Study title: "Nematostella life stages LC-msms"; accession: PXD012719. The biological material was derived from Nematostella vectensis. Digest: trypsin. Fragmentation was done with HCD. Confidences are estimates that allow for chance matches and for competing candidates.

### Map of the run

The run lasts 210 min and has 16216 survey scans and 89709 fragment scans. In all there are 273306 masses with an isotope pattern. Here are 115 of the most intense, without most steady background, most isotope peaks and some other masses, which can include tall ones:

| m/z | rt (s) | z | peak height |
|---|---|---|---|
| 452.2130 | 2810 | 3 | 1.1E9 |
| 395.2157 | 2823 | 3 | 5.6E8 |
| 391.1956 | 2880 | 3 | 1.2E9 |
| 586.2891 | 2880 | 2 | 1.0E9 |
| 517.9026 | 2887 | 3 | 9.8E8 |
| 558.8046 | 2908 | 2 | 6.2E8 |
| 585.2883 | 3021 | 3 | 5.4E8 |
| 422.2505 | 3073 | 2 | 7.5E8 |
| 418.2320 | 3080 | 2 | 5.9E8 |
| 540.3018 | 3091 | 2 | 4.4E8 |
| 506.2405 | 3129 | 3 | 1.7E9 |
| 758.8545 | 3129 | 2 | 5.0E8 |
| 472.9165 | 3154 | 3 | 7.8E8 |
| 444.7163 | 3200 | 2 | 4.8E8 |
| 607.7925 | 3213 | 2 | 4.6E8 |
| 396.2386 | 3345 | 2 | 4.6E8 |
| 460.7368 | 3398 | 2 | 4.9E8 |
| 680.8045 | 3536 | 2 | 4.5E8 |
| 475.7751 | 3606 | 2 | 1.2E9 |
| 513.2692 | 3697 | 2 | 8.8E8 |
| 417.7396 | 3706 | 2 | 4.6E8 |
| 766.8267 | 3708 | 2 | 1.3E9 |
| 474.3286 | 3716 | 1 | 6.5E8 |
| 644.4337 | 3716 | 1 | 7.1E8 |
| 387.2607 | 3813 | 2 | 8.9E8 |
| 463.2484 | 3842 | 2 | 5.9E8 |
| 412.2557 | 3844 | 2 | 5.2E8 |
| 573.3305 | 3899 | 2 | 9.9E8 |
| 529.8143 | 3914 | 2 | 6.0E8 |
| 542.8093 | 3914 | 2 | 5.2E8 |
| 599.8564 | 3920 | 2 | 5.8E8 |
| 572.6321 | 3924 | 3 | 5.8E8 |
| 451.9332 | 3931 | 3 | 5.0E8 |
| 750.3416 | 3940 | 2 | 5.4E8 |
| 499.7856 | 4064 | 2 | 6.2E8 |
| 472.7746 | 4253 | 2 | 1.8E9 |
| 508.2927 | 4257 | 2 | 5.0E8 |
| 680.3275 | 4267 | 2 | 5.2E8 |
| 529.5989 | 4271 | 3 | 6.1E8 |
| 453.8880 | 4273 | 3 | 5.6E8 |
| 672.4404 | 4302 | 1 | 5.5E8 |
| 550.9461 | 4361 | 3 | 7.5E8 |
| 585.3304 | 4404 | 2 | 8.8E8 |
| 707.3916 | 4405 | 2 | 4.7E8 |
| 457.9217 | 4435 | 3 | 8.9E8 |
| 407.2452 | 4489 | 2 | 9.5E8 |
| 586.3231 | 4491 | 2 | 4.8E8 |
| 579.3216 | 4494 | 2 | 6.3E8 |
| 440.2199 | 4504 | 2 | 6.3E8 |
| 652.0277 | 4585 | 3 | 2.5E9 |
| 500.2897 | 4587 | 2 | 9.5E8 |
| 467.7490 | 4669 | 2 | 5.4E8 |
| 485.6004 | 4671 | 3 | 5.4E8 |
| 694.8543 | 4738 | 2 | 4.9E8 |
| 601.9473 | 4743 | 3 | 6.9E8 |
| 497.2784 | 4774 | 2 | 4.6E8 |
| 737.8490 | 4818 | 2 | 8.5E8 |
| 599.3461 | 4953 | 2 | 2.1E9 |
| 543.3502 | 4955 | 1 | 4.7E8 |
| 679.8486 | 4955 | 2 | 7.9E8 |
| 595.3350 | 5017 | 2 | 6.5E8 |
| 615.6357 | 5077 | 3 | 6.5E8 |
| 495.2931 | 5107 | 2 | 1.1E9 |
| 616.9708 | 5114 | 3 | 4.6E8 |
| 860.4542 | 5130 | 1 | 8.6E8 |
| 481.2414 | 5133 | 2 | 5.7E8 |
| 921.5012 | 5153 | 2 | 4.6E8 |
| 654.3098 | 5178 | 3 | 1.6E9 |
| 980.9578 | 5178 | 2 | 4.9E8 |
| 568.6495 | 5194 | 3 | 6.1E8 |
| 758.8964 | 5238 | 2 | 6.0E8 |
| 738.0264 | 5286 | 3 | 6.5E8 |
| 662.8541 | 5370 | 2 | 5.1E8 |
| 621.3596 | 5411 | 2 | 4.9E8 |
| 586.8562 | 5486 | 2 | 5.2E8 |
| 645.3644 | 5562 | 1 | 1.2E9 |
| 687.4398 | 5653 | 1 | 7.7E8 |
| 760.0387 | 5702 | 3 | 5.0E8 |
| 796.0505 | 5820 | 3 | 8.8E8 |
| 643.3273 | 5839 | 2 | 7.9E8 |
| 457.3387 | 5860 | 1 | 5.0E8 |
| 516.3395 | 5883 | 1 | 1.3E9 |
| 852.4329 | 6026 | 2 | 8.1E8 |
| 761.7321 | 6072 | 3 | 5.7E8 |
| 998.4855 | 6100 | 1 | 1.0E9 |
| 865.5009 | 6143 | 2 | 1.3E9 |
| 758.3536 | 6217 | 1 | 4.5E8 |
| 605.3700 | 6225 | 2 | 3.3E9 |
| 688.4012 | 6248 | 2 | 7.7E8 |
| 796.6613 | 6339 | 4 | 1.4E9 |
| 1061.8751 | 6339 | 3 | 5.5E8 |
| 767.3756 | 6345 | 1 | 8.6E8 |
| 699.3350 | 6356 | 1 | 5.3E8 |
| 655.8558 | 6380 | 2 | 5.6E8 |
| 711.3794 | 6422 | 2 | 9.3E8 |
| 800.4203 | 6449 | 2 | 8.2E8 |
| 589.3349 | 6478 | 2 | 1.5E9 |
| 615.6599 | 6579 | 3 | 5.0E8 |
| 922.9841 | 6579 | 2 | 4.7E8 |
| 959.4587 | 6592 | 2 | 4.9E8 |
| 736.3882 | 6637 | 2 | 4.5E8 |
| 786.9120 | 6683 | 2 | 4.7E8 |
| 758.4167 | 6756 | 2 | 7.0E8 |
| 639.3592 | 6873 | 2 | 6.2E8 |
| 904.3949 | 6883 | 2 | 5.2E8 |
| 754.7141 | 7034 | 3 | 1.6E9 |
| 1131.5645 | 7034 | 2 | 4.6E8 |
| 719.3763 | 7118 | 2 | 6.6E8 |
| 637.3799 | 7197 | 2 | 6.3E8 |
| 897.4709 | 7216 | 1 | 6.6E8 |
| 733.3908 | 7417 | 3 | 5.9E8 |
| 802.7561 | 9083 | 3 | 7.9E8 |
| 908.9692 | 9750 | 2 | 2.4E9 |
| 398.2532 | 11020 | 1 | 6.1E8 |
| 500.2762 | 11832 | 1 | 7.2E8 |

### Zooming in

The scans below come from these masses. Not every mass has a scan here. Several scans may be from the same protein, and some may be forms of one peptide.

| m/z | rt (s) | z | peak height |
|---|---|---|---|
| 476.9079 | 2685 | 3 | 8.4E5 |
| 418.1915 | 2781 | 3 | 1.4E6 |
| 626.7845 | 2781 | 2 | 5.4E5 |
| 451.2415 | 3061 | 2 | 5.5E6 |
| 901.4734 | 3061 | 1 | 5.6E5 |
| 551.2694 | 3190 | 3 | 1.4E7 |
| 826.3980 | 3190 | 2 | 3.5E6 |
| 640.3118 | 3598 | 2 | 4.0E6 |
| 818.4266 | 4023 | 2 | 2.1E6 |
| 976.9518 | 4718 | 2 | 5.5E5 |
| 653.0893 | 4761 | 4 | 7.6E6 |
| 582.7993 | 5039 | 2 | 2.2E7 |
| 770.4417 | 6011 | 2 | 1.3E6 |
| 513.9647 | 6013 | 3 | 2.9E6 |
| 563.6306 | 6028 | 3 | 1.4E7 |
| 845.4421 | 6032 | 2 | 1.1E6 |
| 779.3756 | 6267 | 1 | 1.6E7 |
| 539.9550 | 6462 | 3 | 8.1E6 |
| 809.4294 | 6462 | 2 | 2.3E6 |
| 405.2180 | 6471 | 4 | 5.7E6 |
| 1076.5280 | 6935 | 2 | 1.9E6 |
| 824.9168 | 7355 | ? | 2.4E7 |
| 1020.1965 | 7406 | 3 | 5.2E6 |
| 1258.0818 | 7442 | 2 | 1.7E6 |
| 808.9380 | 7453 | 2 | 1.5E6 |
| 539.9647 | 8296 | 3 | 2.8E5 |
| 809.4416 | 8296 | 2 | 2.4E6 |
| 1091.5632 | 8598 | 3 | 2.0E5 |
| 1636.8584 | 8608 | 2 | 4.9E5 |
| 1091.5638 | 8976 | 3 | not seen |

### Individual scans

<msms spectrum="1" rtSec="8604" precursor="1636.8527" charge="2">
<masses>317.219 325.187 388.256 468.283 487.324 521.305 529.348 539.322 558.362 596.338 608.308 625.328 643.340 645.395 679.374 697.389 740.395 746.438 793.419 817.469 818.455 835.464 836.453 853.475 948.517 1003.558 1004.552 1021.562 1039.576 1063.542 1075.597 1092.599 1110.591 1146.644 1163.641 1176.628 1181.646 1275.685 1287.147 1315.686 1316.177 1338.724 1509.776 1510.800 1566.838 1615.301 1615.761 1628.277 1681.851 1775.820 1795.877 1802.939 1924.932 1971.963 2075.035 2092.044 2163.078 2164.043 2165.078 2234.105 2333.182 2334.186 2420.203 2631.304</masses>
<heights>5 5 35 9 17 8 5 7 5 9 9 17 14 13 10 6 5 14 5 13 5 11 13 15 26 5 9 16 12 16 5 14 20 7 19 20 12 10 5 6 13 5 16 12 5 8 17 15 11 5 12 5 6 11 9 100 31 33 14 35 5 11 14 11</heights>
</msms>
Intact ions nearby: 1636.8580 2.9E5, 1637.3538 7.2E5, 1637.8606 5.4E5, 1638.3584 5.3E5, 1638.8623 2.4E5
Interpreted peaks: 317.219 y3 +LGK | 388.256 y4 +A | 487.324 y5 +V | 558.362 y6 +A | 645.395 y7 +S | 746.438 y8 +T | 817.469 y9 +A | 948.517 y10 +M | 1063.542 y11 +D | 1176.628 y12 +L | 1275.685 y13 +V | 1509.776 y15 +SF | 1681.851 y17 +GD | 1795.877 y18 +N | 2092.044 y21 +PAQ | 2163.078 y22 +A | 2234.105 y23 +A | 2333.182 y24 +V | 2420.203 y25 +S | 1315.686 y27(2+) +PI | 643.340 b7 | 740.395 b8 +P | 853.475 b9 +I | 1039.576 b11 +SV | 1181.646 b13 +AA | 2075.035 y21-17 | 625.328 b7-18 | 835.464 b9-18 | 836.453 b9-17 | 1021.562 b11-18 | 1092.599 b12-18 | 1163.641 b13-18 | 325.187 int(NPI) | 468.283 int(PISVA) | 539.322 int(PISVAA) | 1316.177 y27(2+) 13C | 2334.186 y24 13C
Top hit: GVTLGTNPISVAAPAQNGDSFVLDMATSAVALGK, 0.99
Protein: Malate dehydrogenase (NEMVEDRAFT_v1g202059, A7RTU3)

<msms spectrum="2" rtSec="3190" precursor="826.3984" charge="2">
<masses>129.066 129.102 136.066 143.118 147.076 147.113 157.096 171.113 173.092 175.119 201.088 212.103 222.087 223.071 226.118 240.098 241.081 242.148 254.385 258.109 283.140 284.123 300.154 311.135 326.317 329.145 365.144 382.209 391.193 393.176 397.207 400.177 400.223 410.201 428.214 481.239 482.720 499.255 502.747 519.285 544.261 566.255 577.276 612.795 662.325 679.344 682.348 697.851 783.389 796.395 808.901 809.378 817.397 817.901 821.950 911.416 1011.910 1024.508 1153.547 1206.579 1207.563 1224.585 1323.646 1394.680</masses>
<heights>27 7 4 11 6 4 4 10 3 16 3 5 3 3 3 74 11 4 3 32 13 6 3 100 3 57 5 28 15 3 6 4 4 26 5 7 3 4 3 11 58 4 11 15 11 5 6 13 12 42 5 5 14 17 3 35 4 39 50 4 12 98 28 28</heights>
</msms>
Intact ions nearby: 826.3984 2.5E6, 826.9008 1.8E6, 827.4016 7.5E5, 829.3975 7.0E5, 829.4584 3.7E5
Interpreted peaks: 175.119 y1 +R | 391.193 y3 +SE | 519.285 y4 +K | 682.348 y5 +Y | 796.395 y6 +N | 911.416 y7 +D | 1024.508 y8 +I | 1153.547 y9 +E | 577.276 y9(2+) | 1224.585 y10 +A | 612.795 y10(2+) | 1323.646 y11 +V | 662.325 y11(2+) | 1394.680 y12 +A | 697.851 y12(2+) | 258.109 b2 +EQ | 329.145 b3 +A | 428.214 b4 +V | 499.255 b5 +A | 1206.579 y10-18 | 1207.563 y10-17 | 240.098 b2-18 | 241.081 b2-17 | 311.135 b3-18 | 410.201 b4-18 | 481.239 b5-18 | 817.397 precursor-18(2+) | 143.118 int(AV-28) | 171.113 int(AV) | 173.092 int(AE-28) | 201.088 int(AE) | 242.148 int(AVA) | 300.154 int(VAE) | 817.901 precursor-18(2+) 13C
Top hit: EQAVAEIDNYKSER, 0.99
Protein: V-type proton ATPase subunit G (NEMVEDRAFT_v1g191954, A7SP62)

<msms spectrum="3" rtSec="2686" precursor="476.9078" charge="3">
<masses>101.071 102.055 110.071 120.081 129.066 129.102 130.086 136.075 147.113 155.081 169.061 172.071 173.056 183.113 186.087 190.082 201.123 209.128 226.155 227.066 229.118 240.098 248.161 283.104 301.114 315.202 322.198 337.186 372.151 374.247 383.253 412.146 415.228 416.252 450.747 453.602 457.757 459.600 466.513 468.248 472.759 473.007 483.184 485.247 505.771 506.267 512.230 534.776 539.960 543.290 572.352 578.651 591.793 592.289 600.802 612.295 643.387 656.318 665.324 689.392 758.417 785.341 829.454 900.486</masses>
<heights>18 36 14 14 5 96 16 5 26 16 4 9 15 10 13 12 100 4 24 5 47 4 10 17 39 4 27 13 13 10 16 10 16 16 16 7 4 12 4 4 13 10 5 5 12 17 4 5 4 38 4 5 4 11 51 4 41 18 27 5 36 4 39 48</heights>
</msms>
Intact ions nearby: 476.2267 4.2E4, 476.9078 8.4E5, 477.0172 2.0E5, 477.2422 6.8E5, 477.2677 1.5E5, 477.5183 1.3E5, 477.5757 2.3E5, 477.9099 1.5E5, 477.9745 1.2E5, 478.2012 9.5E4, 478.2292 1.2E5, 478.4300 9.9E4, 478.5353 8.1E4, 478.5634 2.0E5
Interpreted peaks: 147.113 y1 +K | 248.161 y2 +T | 416.252 y4 +PA | 572.352 y5 +R | 643.387 y6 +A | 322.198 y6(2+) | 758.417 y7 +D | 829.454 y8 +A | 415.228 y8(2+) | 900.486 y9 +A | 450.747 y9(2+) | 543.290 y11(2+) +GQ | 600.802 y12(2+) +N[Deamidated] | 665.324 y13(2+) +E | 229.118 b2 +VE | 129.102 y1-18 | 130.086 y1-17 | 505.771 y10-18(2+) | 506.267 y10-17(2+) | 534.776 y11-17(2+) | 591.793 y12-18(2+) | 592.289 y12-17(2+) | 656.318 y13-18(2+) | 201.123 a2 | 173.056 int(N[Deamidated]G) | 186.087 int(GQ) | 301.114 int(N[Deamidated]GQ) | 372.151 int(N[Deamidated]GQA) | 101.071 imm Q | 102.055 imm E
Top hit: VEN[Deamidated]GQAADARPATK, 0.99
Protein: Decapping nuclease (NEMVEDRAFT_v1g143699, A7T2Z4)

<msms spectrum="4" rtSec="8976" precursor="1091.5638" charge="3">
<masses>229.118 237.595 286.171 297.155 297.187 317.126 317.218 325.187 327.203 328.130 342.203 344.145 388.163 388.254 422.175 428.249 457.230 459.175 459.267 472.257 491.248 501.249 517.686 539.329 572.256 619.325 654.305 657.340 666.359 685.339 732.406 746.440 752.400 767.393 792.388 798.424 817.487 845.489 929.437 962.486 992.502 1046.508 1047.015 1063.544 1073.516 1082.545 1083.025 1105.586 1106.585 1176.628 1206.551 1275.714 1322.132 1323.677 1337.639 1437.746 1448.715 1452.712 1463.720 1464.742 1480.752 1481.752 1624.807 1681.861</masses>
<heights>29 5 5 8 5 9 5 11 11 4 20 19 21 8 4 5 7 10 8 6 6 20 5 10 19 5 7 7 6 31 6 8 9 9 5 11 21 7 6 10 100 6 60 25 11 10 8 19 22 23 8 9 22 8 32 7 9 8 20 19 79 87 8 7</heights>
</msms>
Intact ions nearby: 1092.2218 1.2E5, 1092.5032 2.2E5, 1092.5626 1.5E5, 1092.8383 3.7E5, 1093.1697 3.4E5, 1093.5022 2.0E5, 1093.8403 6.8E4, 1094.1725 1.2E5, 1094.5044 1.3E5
The same neutral mass as scan 1, at another charge, but 6 min later. The peaks in common include that scan's y3, y4, y8, y9, y11, y12 and y17.
Interpreted peaks: 317.218 y3 +LGK | 388.254 y4 +A | 746.440 y8 | 817.487 y9 +A | 1063.544 y11 +DM | 1176.628 y12 +L | 1275.714 y13 +V | 1624.807 y16 +DSF | 1681.861 y17 +G | 962.486 y19(2+) +QN | 1046.508 y21(2+) +PA | 428.249 b5 | 1073.516 y22-17(2+)
Top hit: GVTLGTNPISVAAPAQNGDSFVLDMATSAVALGK, 0.90
Protein: Malate dehydrogenase (NEMVEDRAFT_v1g202059, A7RTU3)

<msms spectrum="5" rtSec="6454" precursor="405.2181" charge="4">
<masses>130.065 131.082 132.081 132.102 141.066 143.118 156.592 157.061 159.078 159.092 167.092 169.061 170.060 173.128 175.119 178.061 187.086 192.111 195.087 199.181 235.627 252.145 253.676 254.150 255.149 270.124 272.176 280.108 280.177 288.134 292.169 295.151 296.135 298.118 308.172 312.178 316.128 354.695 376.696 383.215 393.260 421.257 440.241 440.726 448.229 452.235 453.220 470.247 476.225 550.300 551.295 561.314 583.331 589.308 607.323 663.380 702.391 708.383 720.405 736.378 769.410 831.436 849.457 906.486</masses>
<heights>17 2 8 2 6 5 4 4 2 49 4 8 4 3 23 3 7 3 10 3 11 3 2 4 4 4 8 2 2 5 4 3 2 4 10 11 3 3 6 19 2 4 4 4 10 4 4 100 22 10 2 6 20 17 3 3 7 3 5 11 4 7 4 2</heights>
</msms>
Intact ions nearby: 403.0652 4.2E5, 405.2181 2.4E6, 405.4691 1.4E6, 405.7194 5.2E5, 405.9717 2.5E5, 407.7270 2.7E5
Interpreted peaks: 175.119 y1 +R | 312.178 y2 +H | 156.592 y2(2+) | 383.215 y3 +A | 192.111 y3(2+) | 470.247 y4 +S | 235.627 y4(2+) | 583.331 y5 +I | 292.169 y5(2+) | 769.410 y6 +W | 440.241 y11(3+) | 607.323 b6 | 720.405 b7 +L | 295.151 y2-17 | 452.235 y4-18 | 453.220 y4-17 | 376.696 y6-17(2+) | 440.726 y7-18(2+) | 169.061 b2-18 | 476.225 b5-18 | 589.308 b6-18 | 702.391 b7-18 | 831.436 b8-18 | 159.078 a2 | 167.092 int(GH-28) | 195.087 int(GH) | 288.134 int(EW-28) | 296.135 int(SAH) | 298.118 int(EW-18) | 308.172 int(LGH) | 316.128 int(EW) | 421.257 int(LGHL) | 159.092 imm W
Top hit: EGLGHLLEWISAHR, 0.99
Protein: Decapping nuclease (NEMVEDRAFT_v1g143699, A7T2Z4)

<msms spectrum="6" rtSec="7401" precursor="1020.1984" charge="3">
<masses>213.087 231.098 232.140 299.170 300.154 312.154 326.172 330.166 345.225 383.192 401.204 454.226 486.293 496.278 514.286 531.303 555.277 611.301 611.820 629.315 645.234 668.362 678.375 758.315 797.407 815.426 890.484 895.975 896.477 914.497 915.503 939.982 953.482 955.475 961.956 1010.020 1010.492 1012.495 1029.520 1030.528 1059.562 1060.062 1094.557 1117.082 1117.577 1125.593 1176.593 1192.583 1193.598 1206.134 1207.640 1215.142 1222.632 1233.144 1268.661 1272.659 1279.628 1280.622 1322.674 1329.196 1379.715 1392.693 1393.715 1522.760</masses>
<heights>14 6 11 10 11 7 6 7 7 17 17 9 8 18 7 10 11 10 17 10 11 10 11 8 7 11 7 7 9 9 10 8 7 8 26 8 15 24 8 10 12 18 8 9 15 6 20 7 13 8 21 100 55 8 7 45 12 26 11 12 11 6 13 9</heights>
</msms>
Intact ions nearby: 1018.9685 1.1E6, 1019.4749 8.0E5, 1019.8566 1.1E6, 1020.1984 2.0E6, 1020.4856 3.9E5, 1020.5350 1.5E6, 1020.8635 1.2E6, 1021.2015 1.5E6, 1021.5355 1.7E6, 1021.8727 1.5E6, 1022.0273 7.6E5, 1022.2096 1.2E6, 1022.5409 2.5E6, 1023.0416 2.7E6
Interpreted peaks: 454.226 y4 | 555.277 y5 +T | 668.362 y6 +L | 797.407 y7 +E | 955.475 y9 +GT | 1012.495 y10 +G | 1125.593 y11 +L | 1222.632 y12 +P | 611.820 y12(2+) | 895.975 y18(2+) | 953.482 y19(2+) +D | 1010.020 y20(2+) +L | 1059.562 y21(2+) +V | 1117.082 y22(2+) +D | 1215.142 y24(2+) +PV | 1272.659 y25(2+) +D | 1329.196 y26(2+) +L | 1379.715 y27(2+) +T | 300.154 b3 +GLE | 401.204 b4 +T | 514.286 b5 +L | 629.315 b6 +D | 326.172 y6-17(2+) | 1206.134 y24-18(2+) | 383.192 b4-18 | 496.278 b5-18 | 611.301 b6-18 | 486.293 a5 | 213.087 int(DP) | 231.098 int(ET) | 299.170 int(GQL) | 312.154 int(DPV) | 330.166 int(TLD) | 896.477 y18(2+) 13C | 1060.062 y21(2+) 13C | 1117.577 y22(2+) 13C
Top hit: GLETLDPVDVLDRGGGQLPLGGTELTSGYK selected as M+1, 0.99
Protein: Malate dehydrogenase (NEMVEDRAFT_v1g202059, A7RTU3)

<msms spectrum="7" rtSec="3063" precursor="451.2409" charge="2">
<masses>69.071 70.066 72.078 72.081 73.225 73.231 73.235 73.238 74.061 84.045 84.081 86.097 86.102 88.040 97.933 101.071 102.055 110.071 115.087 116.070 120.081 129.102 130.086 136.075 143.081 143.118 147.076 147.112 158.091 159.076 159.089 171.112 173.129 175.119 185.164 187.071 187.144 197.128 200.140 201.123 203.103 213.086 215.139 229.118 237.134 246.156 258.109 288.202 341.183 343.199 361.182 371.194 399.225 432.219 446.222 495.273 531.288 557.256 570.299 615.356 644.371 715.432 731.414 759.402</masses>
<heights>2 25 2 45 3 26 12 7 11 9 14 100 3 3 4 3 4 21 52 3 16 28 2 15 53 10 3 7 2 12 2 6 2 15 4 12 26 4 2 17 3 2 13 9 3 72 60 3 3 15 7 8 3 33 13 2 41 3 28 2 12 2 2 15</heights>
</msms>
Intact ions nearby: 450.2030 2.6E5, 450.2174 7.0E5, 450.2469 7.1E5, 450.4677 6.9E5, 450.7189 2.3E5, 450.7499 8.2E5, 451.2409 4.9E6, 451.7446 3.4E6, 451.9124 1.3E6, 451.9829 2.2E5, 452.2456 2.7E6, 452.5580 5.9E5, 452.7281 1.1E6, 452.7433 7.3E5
Interpreted peaks: 175.119 y1 +R | 246.156 y2 +A | 361.182 y3 +D | 432.219 y4 +A | 531.288 y5 +V | 644.371 y6 +L | 759.402 y7 +D | 143.081 b2 +AA | 258.109 b3 +D | 371.194 b4 +L | 158.091 y1-17 | 115.087 a2 | 343.199 a4 | 143.118 int(VA-28) | 159.076 int(AD-28) | 171.112 int(VA) | 187.071 int(AD) | 201.123 int(DL-28) | 229.118 int(DL) | 399.225 int(ADLV) | 72.081 imm V | 86.097 imm L/I | 88.040 imm D
Top hit: AADLVADAR, 0.99
Protein: V-type proton ATPase subunit G (NEMVEDRAFT_v1g191954, A7SP62)

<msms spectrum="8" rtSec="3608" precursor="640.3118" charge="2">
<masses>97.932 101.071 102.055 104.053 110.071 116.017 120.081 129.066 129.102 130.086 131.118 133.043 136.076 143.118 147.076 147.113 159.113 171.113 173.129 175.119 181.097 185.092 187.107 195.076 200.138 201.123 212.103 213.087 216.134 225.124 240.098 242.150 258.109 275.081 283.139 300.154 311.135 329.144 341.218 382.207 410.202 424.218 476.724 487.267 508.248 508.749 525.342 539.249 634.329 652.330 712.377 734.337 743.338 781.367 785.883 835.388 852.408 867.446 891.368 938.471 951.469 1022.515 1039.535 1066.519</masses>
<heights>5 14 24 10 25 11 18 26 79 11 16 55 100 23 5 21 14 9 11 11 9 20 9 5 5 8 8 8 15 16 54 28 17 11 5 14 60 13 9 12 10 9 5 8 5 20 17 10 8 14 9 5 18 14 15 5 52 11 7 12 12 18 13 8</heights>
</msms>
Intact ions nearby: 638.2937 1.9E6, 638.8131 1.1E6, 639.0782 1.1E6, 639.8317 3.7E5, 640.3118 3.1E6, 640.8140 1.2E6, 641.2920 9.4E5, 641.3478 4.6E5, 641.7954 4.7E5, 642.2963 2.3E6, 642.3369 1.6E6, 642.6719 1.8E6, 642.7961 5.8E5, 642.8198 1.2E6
Compared with scan 2, the neutral mass is about 372.17 Da lighter. The peaks in common include that scan's b2 and b3. Shifted by that mass: scan 2's y4 to 147.113 (y1 here), y6 to 424.218 (y3 here), y7 to 539.249 (y4 here), y8 to 652.330 (y5 here), y9 to 781.367 (y6 here).
Interpreted peaks: 147.113 y1 +K | 424.218 y3 +NY | 539.249 y4 +D | 652.330 y5 +I | 781.367 y6 +E | 852.408 y7 +A | 951.469 y8 +V | 1022.515 y9 +A | 258.109 b2 +EQ | 329.144 b3 +A | 129.102 y1-18 | 130.086 y1-17 | 835.388 y7-17 | 240.098 b2-18 | 311.135 b3-18 | 410.202 b4-18 | 102.055 a1 | 143.118 int(AV-28) | 171.113 int(AV) | 242.150 int(AVA) | 300.154 int(VAE) | 101.071 imm Q | 136.076 imm Y
Top hit: EQAVAEIDNYK, 0.99
Protein: V-type proton ATPase subunit G (NEMVEDRAFT_v1g191954, A7SP62)

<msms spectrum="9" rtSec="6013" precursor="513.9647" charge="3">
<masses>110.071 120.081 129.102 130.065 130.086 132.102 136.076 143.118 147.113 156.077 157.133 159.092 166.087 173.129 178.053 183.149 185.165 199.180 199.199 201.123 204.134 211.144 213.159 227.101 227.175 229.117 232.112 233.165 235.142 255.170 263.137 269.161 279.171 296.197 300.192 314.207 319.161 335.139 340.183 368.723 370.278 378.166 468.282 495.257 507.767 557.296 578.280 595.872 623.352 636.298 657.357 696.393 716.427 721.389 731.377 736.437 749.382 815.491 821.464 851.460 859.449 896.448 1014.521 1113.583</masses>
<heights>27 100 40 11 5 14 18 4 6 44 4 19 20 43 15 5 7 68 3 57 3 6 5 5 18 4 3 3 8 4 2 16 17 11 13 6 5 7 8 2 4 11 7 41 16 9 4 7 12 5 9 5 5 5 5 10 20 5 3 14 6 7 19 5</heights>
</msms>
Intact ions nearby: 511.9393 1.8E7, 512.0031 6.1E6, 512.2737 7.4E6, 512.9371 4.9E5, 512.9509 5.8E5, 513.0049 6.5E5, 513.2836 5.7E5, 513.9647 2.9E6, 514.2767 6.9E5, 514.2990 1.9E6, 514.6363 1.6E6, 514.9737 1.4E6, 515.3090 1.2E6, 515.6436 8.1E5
Interpreted peaks: 156.077 y1 +H | 269.161 y2 +L | 495.257 y4 +PE | 623.352 y5 +K | 736.437 y6 +I | 368.723 y6(2+) | 851.460 y7 +D | 1014.521 y8 +Y | 507.767 y8(2+) | 1113.583 y9 +V | 557.296 y9(2+) | 657.357 y11(2+) +SL | 227.175 b2 +LL | 314.207 b3 +S | 296.197 b3-18 | 199.180 a2 | 300.192 int(SLV) | 378.166 int(VYD) | 468.282 int(IKPE) | 110.071 imm H | 136.076 imm Y
Top hit: LLSLVYDIKPELH, 0.99
Protein: V-type proton ATPase subunit G (NEMVEDRAFT_v1g191954, A7SP62)

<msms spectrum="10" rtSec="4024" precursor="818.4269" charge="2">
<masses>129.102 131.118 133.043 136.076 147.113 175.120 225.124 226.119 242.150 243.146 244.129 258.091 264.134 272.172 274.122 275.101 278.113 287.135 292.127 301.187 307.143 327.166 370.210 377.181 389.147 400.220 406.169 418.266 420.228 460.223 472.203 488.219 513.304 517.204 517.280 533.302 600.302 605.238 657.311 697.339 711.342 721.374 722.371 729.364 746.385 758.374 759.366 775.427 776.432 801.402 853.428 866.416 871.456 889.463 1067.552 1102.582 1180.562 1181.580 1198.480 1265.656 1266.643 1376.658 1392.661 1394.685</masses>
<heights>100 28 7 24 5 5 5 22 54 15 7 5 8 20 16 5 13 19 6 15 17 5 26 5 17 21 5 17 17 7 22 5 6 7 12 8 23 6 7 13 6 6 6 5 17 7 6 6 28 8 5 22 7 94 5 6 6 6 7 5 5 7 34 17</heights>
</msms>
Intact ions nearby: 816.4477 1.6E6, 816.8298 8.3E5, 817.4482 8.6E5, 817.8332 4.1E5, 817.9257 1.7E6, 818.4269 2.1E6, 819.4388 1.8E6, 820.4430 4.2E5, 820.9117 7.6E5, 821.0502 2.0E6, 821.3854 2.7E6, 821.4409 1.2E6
Interpreted peaks: none made
Top hit: unassigned

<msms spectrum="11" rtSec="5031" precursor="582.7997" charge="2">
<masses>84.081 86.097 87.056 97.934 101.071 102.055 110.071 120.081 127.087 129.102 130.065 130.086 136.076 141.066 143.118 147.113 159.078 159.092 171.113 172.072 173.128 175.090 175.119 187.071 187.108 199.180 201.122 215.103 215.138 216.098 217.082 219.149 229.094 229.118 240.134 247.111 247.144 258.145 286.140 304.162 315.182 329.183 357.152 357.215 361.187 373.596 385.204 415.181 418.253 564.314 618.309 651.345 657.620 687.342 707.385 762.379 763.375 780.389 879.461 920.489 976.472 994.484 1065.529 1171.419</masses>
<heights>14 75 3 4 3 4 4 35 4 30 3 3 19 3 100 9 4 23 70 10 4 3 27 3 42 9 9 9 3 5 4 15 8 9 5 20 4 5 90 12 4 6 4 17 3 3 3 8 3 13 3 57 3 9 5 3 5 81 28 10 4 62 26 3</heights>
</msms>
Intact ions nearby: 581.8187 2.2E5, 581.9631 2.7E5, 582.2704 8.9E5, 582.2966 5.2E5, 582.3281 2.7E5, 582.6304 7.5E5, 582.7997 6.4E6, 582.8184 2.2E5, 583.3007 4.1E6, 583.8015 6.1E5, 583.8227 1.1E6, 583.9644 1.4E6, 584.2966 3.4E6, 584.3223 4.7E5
Interpreted peaks: 175.119 y1 +R | 304.162 y2 +E | 564.314 y4 +FI | 651.345 y5 +S | 780.389 y6 +E | 879.461 y7 +V | 994.484 y8 +D | 1065.529 y9 +A | 171.113 b2 +VA | 286.140 b3 +D | 385.204 b4 +V | 762.379 y6-18 | 976.472 y8-18 | 143.118 a2 | 258.145 a3 | 357.215 a4 | 159.078 int(AD-28) | 187.071 int(AD) | 187.108 int(DV-28) | 201.122 int(VE-28) | 215.103 int(DV) | 217.082 int(ES) | 229.118 int(VE) | 415.181 int(ADVE) | 86.097 imm L/I | 102.055 imm E | 120.081 imm F
Top hit: VADVESFIER, 0.99
Protein: Malate dehydrogenase (NEMVEDRAFT_v1g202059, A7RTU3)

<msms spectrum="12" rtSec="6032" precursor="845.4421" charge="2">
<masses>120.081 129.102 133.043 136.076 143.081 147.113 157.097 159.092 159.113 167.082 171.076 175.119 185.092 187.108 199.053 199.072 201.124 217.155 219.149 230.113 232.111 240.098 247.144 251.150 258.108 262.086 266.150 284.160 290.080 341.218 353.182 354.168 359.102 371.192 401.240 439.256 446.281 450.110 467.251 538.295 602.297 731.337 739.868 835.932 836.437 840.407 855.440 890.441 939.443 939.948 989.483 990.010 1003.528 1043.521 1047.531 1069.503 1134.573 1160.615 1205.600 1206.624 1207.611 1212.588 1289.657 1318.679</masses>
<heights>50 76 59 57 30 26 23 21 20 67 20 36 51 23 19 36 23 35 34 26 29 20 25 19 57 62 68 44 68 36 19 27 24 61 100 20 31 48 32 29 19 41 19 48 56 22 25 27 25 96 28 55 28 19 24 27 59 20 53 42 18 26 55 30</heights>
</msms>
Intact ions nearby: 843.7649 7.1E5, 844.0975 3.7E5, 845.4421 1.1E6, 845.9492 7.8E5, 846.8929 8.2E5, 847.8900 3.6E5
Interpreted peaks: 147.113 y1 +K | 890.441 y7 | 1003.528 y8 +L | 1134.573 y9 +M | 1205.600 y10 +A | 1318.679 y11 +L | 258.108 b2 +QE | 371.192 b3 +L | 129.102 y1-18 | 240.098 b2-18 | 353.182 b3-18 | 354.168 b3-17 | 467.251 b4-17 | 538.295 b5-17 | 230.113 a2 | 835.932 precursor-18(2+) | 836.437 precursor-17(2+)
Top hit: QELLAMLEEDELKK selected as M+1, 0.99
Protein: ADP-ribosylation factor-like protein 1 (NEMVEDRAFT_v1g236810, A7S0H8)

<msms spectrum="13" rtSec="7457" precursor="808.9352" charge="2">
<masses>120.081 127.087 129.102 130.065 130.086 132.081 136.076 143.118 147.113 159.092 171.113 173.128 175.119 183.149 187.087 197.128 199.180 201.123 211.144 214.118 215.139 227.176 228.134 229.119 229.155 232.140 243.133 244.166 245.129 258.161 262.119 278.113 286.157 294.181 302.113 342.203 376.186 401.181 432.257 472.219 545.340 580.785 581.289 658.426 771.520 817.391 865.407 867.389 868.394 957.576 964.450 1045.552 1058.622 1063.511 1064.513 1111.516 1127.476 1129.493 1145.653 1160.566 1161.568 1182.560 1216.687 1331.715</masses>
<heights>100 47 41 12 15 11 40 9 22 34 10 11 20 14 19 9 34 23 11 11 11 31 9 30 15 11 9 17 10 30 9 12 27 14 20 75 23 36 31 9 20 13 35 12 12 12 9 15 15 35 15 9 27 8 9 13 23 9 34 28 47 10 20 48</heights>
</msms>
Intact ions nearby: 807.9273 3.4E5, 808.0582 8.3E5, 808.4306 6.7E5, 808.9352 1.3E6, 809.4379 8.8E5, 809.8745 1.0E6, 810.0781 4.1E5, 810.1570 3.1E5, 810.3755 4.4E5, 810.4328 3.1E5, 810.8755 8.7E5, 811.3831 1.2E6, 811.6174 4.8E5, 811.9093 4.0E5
Interpreted peaks: 175.119 y1 +R | 232.140 y2 +G | 432.257 y4 +SL | 545.340 y5 +L | 658.426 y6 +L | 957.576 y9 +GEL | 1058.622 y10 +T | 1145.653 y11 +S | 1216.687 y12 +A | 1331.715 y13 +D | 286.157 b2 +VW | 401.181 b3 +D | 472.219 b4 +A | 258.161 a2 | 159.092 imm W
Top hit: VWDASTGELLLSLGR, 0.99
Protein: CARD domain-containing protein (NEMVEDRAFT_v1g160179, A7RLM8)

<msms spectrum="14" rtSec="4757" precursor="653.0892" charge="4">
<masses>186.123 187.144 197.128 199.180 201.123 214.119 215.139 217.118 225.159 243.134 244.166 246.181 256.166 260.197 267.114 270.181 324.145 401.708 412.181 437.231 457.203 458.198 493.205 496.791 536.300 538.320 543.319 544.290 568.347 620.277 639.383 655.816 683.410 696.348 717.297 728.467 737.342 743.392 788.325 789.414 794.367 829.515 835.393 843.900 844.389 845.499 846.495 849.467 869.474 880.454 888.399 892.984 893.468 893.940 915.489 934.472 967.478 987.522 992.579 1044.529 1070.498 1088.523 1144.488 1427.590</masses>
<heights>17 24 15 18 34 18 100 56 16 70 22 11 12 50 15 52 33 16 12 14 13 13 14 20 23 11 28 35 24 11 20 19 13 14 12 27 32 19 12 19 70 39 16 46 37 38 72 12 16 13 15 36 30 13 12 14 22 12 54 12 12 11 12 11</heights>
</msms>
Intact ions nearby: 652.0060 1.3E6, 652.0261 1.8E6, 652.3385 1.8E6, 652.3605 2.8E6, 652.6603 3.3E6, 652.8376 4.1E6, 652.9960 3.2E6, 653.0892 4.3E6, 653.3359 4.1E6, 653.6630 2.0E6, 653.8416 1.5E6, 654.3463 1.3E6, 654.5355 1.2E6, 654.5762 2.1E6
Interpreted peaks: 246.181 y2 +VK | 728.467 y7 | 829.515 y8 +T | 992.579 y9 +Y | 496.791 y9(2+) | 789.414 y21(3+) | 243.134 b2 +LE | 888.399 b7 | 215.139 a2
Top hit: LEMYVHDIQEGTTVYTGKPTVVK selected as M+1, 0.90
Protein: Malate dehydrogenase (NEMVEDRAFT_v1g202059, A7RTU3)

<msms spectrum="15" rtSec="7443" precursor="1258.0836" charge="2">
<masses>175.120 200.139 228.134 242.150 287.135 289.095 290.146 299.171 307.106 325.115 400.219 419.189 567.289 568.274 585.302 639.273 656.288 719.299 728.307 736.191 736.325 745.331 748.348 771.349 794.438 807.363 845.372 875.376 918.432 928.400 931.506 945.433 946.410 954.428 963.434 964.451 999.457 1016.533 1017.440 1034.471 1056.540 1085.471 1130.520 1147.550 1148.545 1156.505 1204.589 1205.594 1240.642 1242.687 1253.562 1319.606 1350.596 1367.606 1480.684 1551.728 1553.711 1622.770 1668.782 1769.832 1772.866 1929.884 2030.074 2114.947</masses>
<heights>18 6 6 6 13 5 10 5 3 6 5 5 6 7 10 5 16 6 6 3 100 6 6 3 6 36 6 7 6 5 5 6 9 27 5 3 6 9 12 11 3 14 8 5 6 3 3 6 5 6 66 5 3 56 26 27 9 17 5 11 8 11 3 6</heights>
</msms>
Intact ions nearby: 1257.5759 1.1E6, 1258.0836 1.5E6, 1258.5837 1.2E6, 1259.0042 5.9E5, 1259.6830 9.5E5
Interpreted peaks: 175.120 y1 +R | 290.146 y2 +D | 419.189 y3 +E | 639.273 y5 +GY | 736.325 y6 +P | 807.363 y7 +A | 954.428 y8 +F | 1085.471 y9 +M | 1156.505 y10 +A | 1253.562 y11 +P | 1367.606 y12 +N | 1480.684 y13 +I | 1551.728 y14 +A | 1622.770 y15 +A | 1769.832 y16 +F | 2114.947 y19 +GQC[Carbamidomethyl] | 287.135 b3 +TAN | 400.219 b4 +L | 585.302 b6 +GQ | 745.331 b7 +C[Carbamidomethyl] | 963.434 b9 +FA | 1034.471 b10 +A | 1147.550 b11 +I | 719.299 y6-17 | 567.289 b6-18 | 568.274 b6-17 | 728.307 b7-17 | 875.376 b8-17 | 945.433 b9-18 | 946.410 b9-17 | 1017.440 b10-17 | 1130.520 b11-17 | 200.139 int(NL-28) | 228.134 int(NL) | 289.095 int(QC[Carbamidomethyl]) | 299.171 int(ANL) | 1148.545 b11 13C
Top hit: TANLGQC[Carbamidomethyl]FAAINPAMFAPGYEDR selected as M+1, 0.99
Protein: Malate dehydrogenase (NEMVEDRAFT_v1g202059, A7RTU3)

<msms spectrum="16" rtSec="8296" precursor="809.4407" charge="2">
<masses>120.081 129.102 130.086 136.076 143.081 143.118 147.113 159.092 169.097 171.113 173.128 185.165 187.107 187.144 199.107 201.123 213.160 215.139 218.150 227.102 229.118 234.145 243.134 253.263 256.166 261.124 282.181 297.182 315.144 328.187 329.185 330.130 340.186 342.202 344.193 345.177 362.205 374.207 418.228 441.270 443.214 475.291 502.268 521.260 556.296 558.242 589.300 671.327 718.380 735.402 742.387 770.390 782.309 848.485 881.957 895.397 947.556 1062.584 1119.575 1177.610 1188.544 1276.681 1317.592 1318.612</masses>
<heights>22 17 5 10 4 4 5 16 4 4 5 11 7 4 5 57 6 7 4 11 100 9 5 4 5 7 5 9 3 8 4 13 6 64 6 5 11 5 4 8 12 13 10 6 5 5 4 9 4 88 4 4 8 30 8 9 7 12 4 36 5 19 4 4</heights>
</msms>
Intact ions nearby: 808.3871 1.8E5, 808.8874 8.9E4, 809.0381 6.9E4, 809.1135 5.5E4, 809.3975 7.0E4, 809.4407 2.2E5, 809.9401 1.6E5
Interpreted peaks: 147.113 y1 +K | 234.145 y2 +S | 362.205 y3 +Q | 475.291 y4 +L | 735.402 y6 +PY | 848.485 y7 +L | 947.556 y8 +V | 1062.584 y9 +D | 1177.610 y10 +D | 589.300 y10(2+) | 1276.681 y11 +V | 229.118 b2 +DL | 342.202 b3 +L | 441.270 b4 +V | 556.296 b5 +D | 671.327 b6 +D | 770.390 b7 +V | 129.102 y1-18 | 130.086 y1-17 | 344.193 y3-18 | 345.177 y3-17 | 718.380 y6-17 | 201.123 a2 | 185.165 int(LV-28) | 213.160 int(LV) | 261.124 int(PY) | 328.187 int(LVD) | 330.130 int(VDD) | 374.207 int(LPY) | 443.214 int(LVDD) | 502.268 int(PYLQ) | 136.076 imm Y
Top hit: DLLVDDVLPYLQSK, 0.99
Protein: CARD domain-containing protein (NEMVEDRAFT_v1g160179, A7RLM8)

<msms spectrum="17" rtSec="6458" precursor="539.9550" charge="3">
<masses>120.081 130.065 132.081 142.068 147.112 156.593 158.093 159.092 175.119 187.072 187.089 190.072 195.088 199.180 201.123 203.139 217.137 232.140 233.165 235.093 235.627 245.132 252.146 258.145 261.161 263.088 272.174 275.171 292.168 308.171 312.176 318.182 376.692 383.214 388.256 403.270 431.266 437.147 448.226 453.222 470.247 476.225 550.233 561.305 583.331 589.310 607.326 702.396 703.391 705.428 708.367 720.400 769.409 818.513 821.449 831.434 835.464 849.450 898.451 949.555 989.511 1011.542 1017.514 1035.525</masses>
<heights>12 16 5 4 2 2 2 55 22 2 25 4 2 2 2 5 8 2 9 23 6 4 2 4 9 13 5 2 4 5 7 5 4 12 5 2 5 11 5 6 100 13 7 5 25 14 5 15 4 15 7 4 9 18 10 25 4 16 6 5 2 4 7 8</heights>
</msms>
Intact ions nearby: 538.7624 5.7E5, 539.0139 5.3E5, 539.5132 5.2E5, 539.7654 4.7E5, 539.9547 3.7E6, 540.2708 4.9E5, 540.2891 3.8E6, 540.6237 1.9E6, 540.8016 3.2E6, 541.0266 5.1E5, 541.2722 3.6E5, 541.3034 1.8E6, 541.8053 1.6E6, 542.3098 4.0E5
The same neutral mass as scan 5, at another charge and at about the same time. The peaks in common include scan 5's y2, y2(2+), y3, y4, y4(2+), y5, y5(2+) and y6.
Interpreted peaks: 175.119 y1 +R | 312.176 y2 +H | 156.593 y2(2+) | 383.214 y3 +A | 470.247 y4 +S | 235.627 y4(2+) | 583.331 y5 +I | 292.168 y5(2+) | 769.409 y6 +W | 898.451 y7 +E | 1011.542 y8 +L | 187.072 b2 +EG | 607.326 b6 | 720.400 b7 +L | 849.450 b8 +E | 1035.525 b9 +W | 158.093 y1-17 | 453.222 y4-17 | 376.692 y6-17(2+) | 476.225 b5-18 | 589.310 b6-18 | 702.396 b7-18 | 831.434 b8-18 | 1017.514 b9-18 | 821.449 a8 | 195.088 int(GH) | 201.123 int(IS) | 308.171 int(LGH) | 159.092 imm W
Top hit: EGLGHLLEWISAHR, 0.99
Protein: Decapping nuclease (NEMVEDRAFT_v1g143699, A7T2Z4)

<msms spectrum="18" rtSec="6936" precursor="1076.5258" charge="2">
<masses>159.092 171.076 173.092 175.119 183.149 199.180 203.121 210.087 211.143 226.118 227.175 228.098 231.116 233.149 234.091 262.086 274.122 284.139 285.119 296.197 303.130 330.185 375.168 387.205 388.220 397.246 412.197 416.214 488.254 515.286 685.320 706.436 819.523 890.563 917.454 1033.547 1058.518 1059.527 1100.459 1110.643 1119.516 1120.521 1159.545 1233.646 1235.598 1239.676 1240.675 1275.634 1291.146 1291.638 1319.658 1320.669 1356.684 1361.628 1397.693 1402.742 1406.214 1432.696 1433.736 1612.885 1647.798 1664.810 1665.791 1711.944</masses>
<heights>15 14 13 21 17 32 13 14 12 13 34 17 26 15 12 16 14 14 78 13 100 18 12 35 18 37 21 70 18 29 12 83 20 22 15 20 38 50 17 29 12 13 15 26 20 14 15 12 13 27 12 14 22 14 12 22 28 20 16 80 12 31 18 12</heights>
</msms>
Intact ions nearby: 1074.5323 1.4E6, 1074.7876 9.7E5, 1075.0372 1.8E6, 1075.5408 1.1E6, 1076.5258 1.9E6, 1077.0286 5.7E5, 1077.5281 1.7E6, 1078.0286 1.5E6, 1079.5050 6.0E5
Interpreted peaks: 233.149 y2 +TL | 917.454 y8 | 1275.634 y11 +TKE | 1664.810 y14 +PYE | 227.175 b2 +LL | 387.205 b3 +C[Carbamidomethyl] | 488.254 b4 +T | 1235.598 b10 | 199.180 a2 | 159.092 imm W
Top hit: LLC[Carbamidomethyl]TPYETKEPWQMAATL, 0.80; or something unlisted, 0.20
Protein: Decapping nuclease (NEMVEDRAFT_v1g143699, A7T2Z4), if the peptide is right

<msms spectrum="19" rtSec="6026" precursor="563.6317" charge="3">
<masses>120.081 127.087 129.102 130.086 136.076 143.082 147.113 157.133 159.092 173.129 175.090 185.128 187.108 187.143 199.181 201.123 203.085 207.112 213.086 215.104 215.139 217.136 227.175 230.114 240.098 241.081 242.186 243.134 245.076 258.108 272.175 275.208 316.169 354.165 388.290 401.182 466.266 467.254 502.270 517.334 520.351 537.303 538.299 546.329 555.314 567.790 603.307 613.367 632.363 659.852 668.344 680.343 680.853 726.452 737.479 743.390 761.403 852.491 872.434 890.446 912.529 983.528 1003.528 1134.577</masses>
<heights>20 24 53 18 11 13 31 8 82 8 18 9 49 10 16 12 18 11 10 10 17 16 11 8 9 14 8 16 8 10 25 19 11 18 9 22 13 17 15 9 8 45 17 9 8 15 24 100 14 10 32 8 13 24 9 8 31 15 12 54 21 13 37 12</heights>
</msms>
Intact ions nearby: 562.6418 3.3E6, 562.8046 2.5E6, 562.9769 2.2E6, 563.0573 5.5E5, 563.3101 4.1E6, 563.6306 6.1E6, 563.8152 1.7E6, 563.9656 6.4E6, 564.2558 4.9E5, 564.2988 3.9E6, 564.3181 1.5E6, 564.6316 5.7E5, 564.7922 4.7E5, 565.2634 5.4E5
Interpreted peaks: 147.113 y1 +K | 275.208 y2 +K | 388.290 y3 +L | 517.334 y4 +E | 632.363 y5 +D | 761.403 y6 +E | 890.446 y7 +E | 1003.528 y8 +L | 502.270 y8(2+) | 1134.577 y9 +M | 567.790 y9(2+) | 603.307 y10(2+) +A | 659.852 y11(2+) +L | 258.108 b2 +QE | 555.314 b5 +LLA | 129.102 y1-18 | 130.086 y1-17 | 743.390 y6-18 | 872.434 y7-18 | 240.098 b2-18 | 241.081 b2-17 | 354.165 b3-17 | 466.266 b4-18 | 467.254 b4-17 | 537.303 b5-18 | 668.344 b6-18 | 230.114 a2 | 316.169 int(LAM)
Top hit: QELLAMLEEDELKK, 0.99
Protein: ADP-ribosylation factor-like protein 1 (NEMVEDRAFT_v1g236810, A7S0H8)

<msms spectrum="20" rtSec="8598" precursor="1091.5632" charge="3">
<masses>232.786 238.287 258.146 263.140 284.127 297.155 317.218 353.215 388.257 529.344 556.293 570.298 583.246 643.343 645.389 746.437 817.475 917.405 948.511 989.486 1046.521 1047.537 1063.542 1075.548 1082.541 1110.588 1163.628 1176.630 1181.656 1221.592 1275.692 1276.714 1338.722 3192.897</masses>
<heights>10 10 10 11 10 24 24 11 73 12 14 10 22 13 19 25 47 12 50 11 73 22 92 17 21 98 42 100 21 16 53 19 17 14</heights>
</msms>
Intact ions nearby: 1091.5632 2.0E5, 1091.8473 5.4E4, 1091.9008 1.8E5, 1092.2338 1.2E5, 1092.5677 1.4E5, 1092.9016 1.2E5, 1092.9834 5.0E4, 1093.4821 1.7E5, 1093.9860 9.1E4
The same precursor as scan 4, but 6 min earlier. Recurring here: scan 4's y3, y4, y8, y9, y11, y12, y13 and y21(2+).
Interpreted peaks: 317.218 y3 +LGK | 388.257 y4 +A | 645.389 y7 +SAV | 746.437 y8 +T | 817.475 y9 +A | 948.511 y10 +M | 1063.542 y11 +D | 1176.630 y12 +L | 1275.692 y13 +V | 1046.521 y21(2+) | 258.146 b3 +GVT | 643.343 b7 | 1181.656 b13 | 989.486 y20-17(2+) | 353.215 b4-18 | 1163.628 b13-18 | 297.155 int(PAQ) | 583.246 int(PAQNGD)
Top hit: GVTLGTNPISVAAPAQNGDSFVLDMATSAVALGK, 0.90
Protein: Malate dehydrogenase (NEMVEDRAFT_v1g202059, A7RTU3)

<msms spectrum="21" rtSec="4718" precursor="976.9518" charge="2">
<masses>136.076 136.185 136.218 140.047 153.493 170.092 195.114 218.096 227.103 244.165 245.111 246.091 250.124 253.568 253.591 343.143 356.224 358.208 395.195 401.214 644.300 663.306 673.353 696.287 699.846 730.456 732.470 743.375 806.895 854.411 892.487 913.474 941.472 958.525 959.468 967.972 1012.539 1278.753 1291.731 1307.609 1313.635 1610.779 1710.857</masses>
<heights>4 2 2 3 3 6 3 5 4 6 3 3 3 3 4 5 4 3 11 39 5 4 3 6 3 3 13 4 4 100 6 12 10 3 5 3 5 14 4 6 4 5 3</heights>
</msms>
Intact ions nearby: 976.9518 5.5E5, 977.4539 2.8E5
Interpreted peaks: 401.214 y3 +PER | 644.300 y6 +AGD | 743.375 y7 +V | 1012.539 y10 +GVL | 1313.635 y13 +GED | 1610.779 y16 +PAE | 854.411 y17(2+) +P | 246.091 b2 +NM | 343.143 b3 +P | 218.096 a2 | 195.114 int(PP) | 227.103 int(PE) | 395.195 int(PPAE)
Top hit: NMPPAEGEDGVLVAGDPER, 0.90
Protein: Malate dehydrogenase (NEMVEDRAFT_v1g202059, A7RTU3)

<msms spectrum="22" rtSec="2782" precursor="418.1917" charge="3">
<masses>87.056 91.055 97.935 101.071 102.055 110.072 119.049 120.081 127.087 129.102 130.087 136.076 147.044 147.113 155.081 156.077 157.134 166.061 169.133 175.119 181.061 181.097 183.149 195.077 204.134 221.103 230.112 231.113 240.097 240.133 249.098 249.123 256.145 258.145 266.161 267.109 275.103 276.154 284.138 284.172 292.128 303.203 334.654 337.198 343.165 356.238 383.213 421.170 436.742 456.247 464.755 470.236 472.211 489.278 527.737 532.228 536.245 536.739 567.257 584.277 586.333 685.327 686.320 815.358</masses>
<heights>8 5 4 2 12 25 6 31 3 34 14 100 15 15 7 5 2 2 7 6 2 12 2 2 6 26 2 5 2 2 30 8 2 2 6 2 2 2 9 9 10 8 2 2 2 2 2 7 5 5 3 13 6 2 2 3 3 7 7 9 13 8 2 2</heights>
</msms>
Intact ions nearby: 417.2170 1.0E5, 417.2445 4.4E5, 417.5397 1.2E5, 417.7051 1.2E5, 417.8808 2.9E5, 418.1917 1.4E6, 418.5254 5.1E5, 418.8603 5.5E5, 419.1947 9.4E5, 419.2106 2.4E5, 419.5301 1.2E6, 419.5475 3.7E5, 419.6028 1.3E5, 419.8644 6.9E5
Interpreted peaks: 147.113 y1 +K | 284.172 y2 +H | 470.236 y4 +GE | 584.277 y5 +N | 685.327 y6 +T | 343.165 y6(2+) | 292.128 b2 +YQ | 421.170 b3 +E | 129.102 y1-18 | 130.087 y1-17 | 266.161 y2-18 | 567.257 y5-17 | 334.654 y6-17(2+) | 815.358 y7-17 | 472.211 y8-18(2+) | 536.245 y9-18(2+) | 536.739 y9-17(2+) | 275.103 b2-17 | 231.113 int(FT-18) | 249.098 int(EH-18) | 249.123 int(FT) | 267.109 int(EH) | 87.056 imm N | 101.071 imm Q | 102.055 imm E | 110.072 imm H | 120.081 imm F | 136.076 imm Y
Top hit: YQEFTNGEHK, 0.99
Protein: Decapping nuclease (NEMVEDRAFT_v1g143699, A7T2Z4)

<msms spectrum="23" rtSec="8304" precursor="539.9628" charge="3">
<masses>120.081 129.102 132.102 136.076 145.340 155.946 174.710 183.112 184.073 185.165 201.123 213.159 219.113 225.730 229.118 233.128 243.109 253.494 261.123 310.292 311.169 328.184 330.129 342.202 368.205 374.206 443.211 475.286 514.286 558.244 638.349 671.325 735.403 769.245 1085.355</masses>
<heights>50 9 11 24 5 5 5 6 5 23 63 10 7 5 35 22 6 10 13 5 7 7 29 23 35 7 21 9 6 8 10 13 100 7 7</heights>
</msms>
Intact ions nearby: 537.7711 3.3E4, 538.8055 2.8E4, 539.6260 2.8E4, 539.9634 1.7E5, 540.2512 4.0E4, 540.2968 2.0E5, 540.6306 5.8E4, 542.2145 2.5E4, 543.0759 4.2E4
The same neutral mass as scan 16, at another charge and at about the same time. Shared peaks include scan 16's b2, b3, b6, y4 and y6.
Interpreted peaks: 475.286 y4 | 638.349 y5 +Y | 735.403 y6 +P | 368.205 y6(2+) | 229.118 b2 +DL | 342.202 b3 +L | 671.325 b6 +VDD | 129.102 y1-18 | 311.169 y5-17(2+) | 201.123 a2 | 185.165 int(LV-28) | 213.159 int(LV) | 233.128 int(PY-28) | 261.123 int(PY) | 328.184 int(LVD) | 330.129 int(VDD) | 374.206 int(LPY) | 443.211 int(LVDD) | 136.076 imm Y
Top hit: DLLVDDVLPYLQSK, 0.90
Protein: CARD domain-containing protein (NEMVEDRAFT_v1g160179, A7RLM8)

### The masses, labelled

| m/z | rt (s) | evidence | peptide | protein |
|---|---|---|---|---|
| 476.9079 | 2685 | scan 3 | VEN[Deamidated]GQAADARPATK | Decapping nuclease (A7T2Z4) |
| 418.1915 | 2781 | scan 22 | YQEFTNGEHK | Decapping nuclease (A7T2Z4) |
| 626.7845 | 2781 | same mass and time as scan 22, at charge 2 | YQEFTNGEHK | Decapping nuclease (A7T2Z4) |
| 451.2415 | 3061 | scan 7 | AADLVADAR | V-type proton ATPase subunit G (A7SP62) |
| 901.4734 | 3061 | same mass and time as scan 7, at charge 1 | AADLVADAR | V-type proton ATPase subunit G (A7SP62) |
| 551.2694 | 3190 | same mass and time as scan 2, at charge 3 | EQAVAEIDNYKSER | V-type proton ATPase subunit G (A7SP62) |
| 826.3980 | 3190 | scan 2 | EQAVAEIDNYKSER | V-type proton ATPase subunit G (A7SP62) |
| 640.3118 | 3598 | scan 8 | EQAVAEIDNYK | V-type proton ATPase subunit G (A7SP62) |
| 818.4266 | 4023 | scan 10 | no label | - |
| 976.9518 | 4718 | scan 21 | NMPPAEGEDGVLVAGDPER | Malate dehydrogenase (A7RTU3) |
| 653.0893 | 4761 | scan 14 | LEMYVHDIQEGTTVYTGKPTVVK selected as M+1 | Malate dehydrogenase (A7RTU3) |
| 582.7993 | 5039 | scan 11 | VADVESFIER | Malate dehydrogenase (A7RTU3) |
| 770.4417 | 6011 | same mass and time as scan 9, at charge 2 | LLSLVYDIKPELH | V-type proton ATPase subunit G (A7SP62) |
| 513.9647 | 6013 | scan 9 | LLSLVYDIKPELH | V-type proton ATPase subunit G (A7SP62) |
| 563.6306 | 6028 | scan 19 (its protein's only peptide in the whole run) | QELLAMLEEDELKK | ADP-ribosylation factor-like protein 1 (A7S0H8) (rests on one peptide) |
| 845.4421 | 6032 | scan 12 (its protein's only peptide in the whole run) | QELLAMLEEDELKK selected as M+1 | ADP-ribosylation factor-like protein 1 (A7S0H8) (rests on one peptide) |
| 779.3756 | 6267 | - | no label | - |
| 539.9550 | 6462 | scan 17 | EGLGHLLEWISAHR | Decapping nuclease (A7T2Z4) |
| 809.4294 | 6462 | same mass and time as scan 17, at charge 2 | EGLGHLLEWISAHR | Decapping nuclease (A7T2Z4) |
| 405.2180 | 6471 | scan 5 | EGLGHLLEWISAHR | Decapping nuclease (A7T2Z4) |
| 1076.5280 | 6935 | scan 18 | LLC[Carbamidomethyl]TPYETKEPWQMAATL (uncertain) | Decapping nuclease (A7T2Z4), if the peptide is right |
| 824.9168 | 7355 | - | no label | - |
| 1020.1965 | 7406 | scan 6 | GLETLDPVDVLDRGGGQLPLGGTELTSGYK selected as M+1 | Malate dehydrogenase (A7RTU3) |
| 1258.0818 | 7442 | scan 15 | TANLGQC[Carbamidomethyl]FAAINPAMFAPGYEDR selected as M+1 | Malate dehydrogenase (A7RTU3) |
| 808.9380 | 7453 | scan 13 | VWDASTGELLLSLGR | CARD domain-containing protein (A7RLM8) |
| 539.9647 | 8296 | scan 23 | DLLVDDVLPYLQSK | CARD domain-containing protein (A7RLM8) |
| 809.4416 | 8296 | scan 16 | DLLVDDVLPYLQSK | CARD domain-containing protein (A7RLM8) |
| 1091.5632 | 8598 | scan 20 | GVTLGTNPISVAAPAQNGDSFVLDMATSAVALGK | Malate dehydrogenase (A7RTU3) |
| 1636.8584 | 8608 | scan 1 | GVTLGTNPISVAAPAQNGDSFVLDMATSAVALGK | Malate dehydrogenase (A7RTU3) |
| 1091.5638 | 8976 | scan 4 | GVTLGTNPISVAAPAQNGDSFVLDMATSAVALGK | Malate dehydrogenase (A7RTU3) |

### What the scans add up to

- Scans 1, 4, 6, 11, 14, 15, 20 and 21: 6 peptides of Malate dehydrogenase (NEMVEDRAFT_v1g202059, A7RTU3). These scans cover residues 36-45, 80-102, 182-215, 236-265, 298-320 and 330-348 of its 385 residues.
- Scans 2, 7, 8 and 9: 4 peptides of V-type proton ATPase subunit G (NEMVEDRAFT_v1g191954, A7SP62). These scans cover residues 18-26, 38-51 and 99-111 of its 117 residues.
- Scans 3, 5, 17 and 22: 3 peptides of Decapping nuclease (NEMVEDRAFT_v1g143699, A7T2Z4). These scans cover residues 61-74, 85-98 and 337-346 of its 356 residues. Scan 18 may belong here too.
- Scans 13, 16 and 23: 2 peptides of CARD domain-containing protein (NEMVEDRAFT_v1g160179, A7RLM8). These scans cover residues 19-32 and 1091-1105 of its 1217 residues.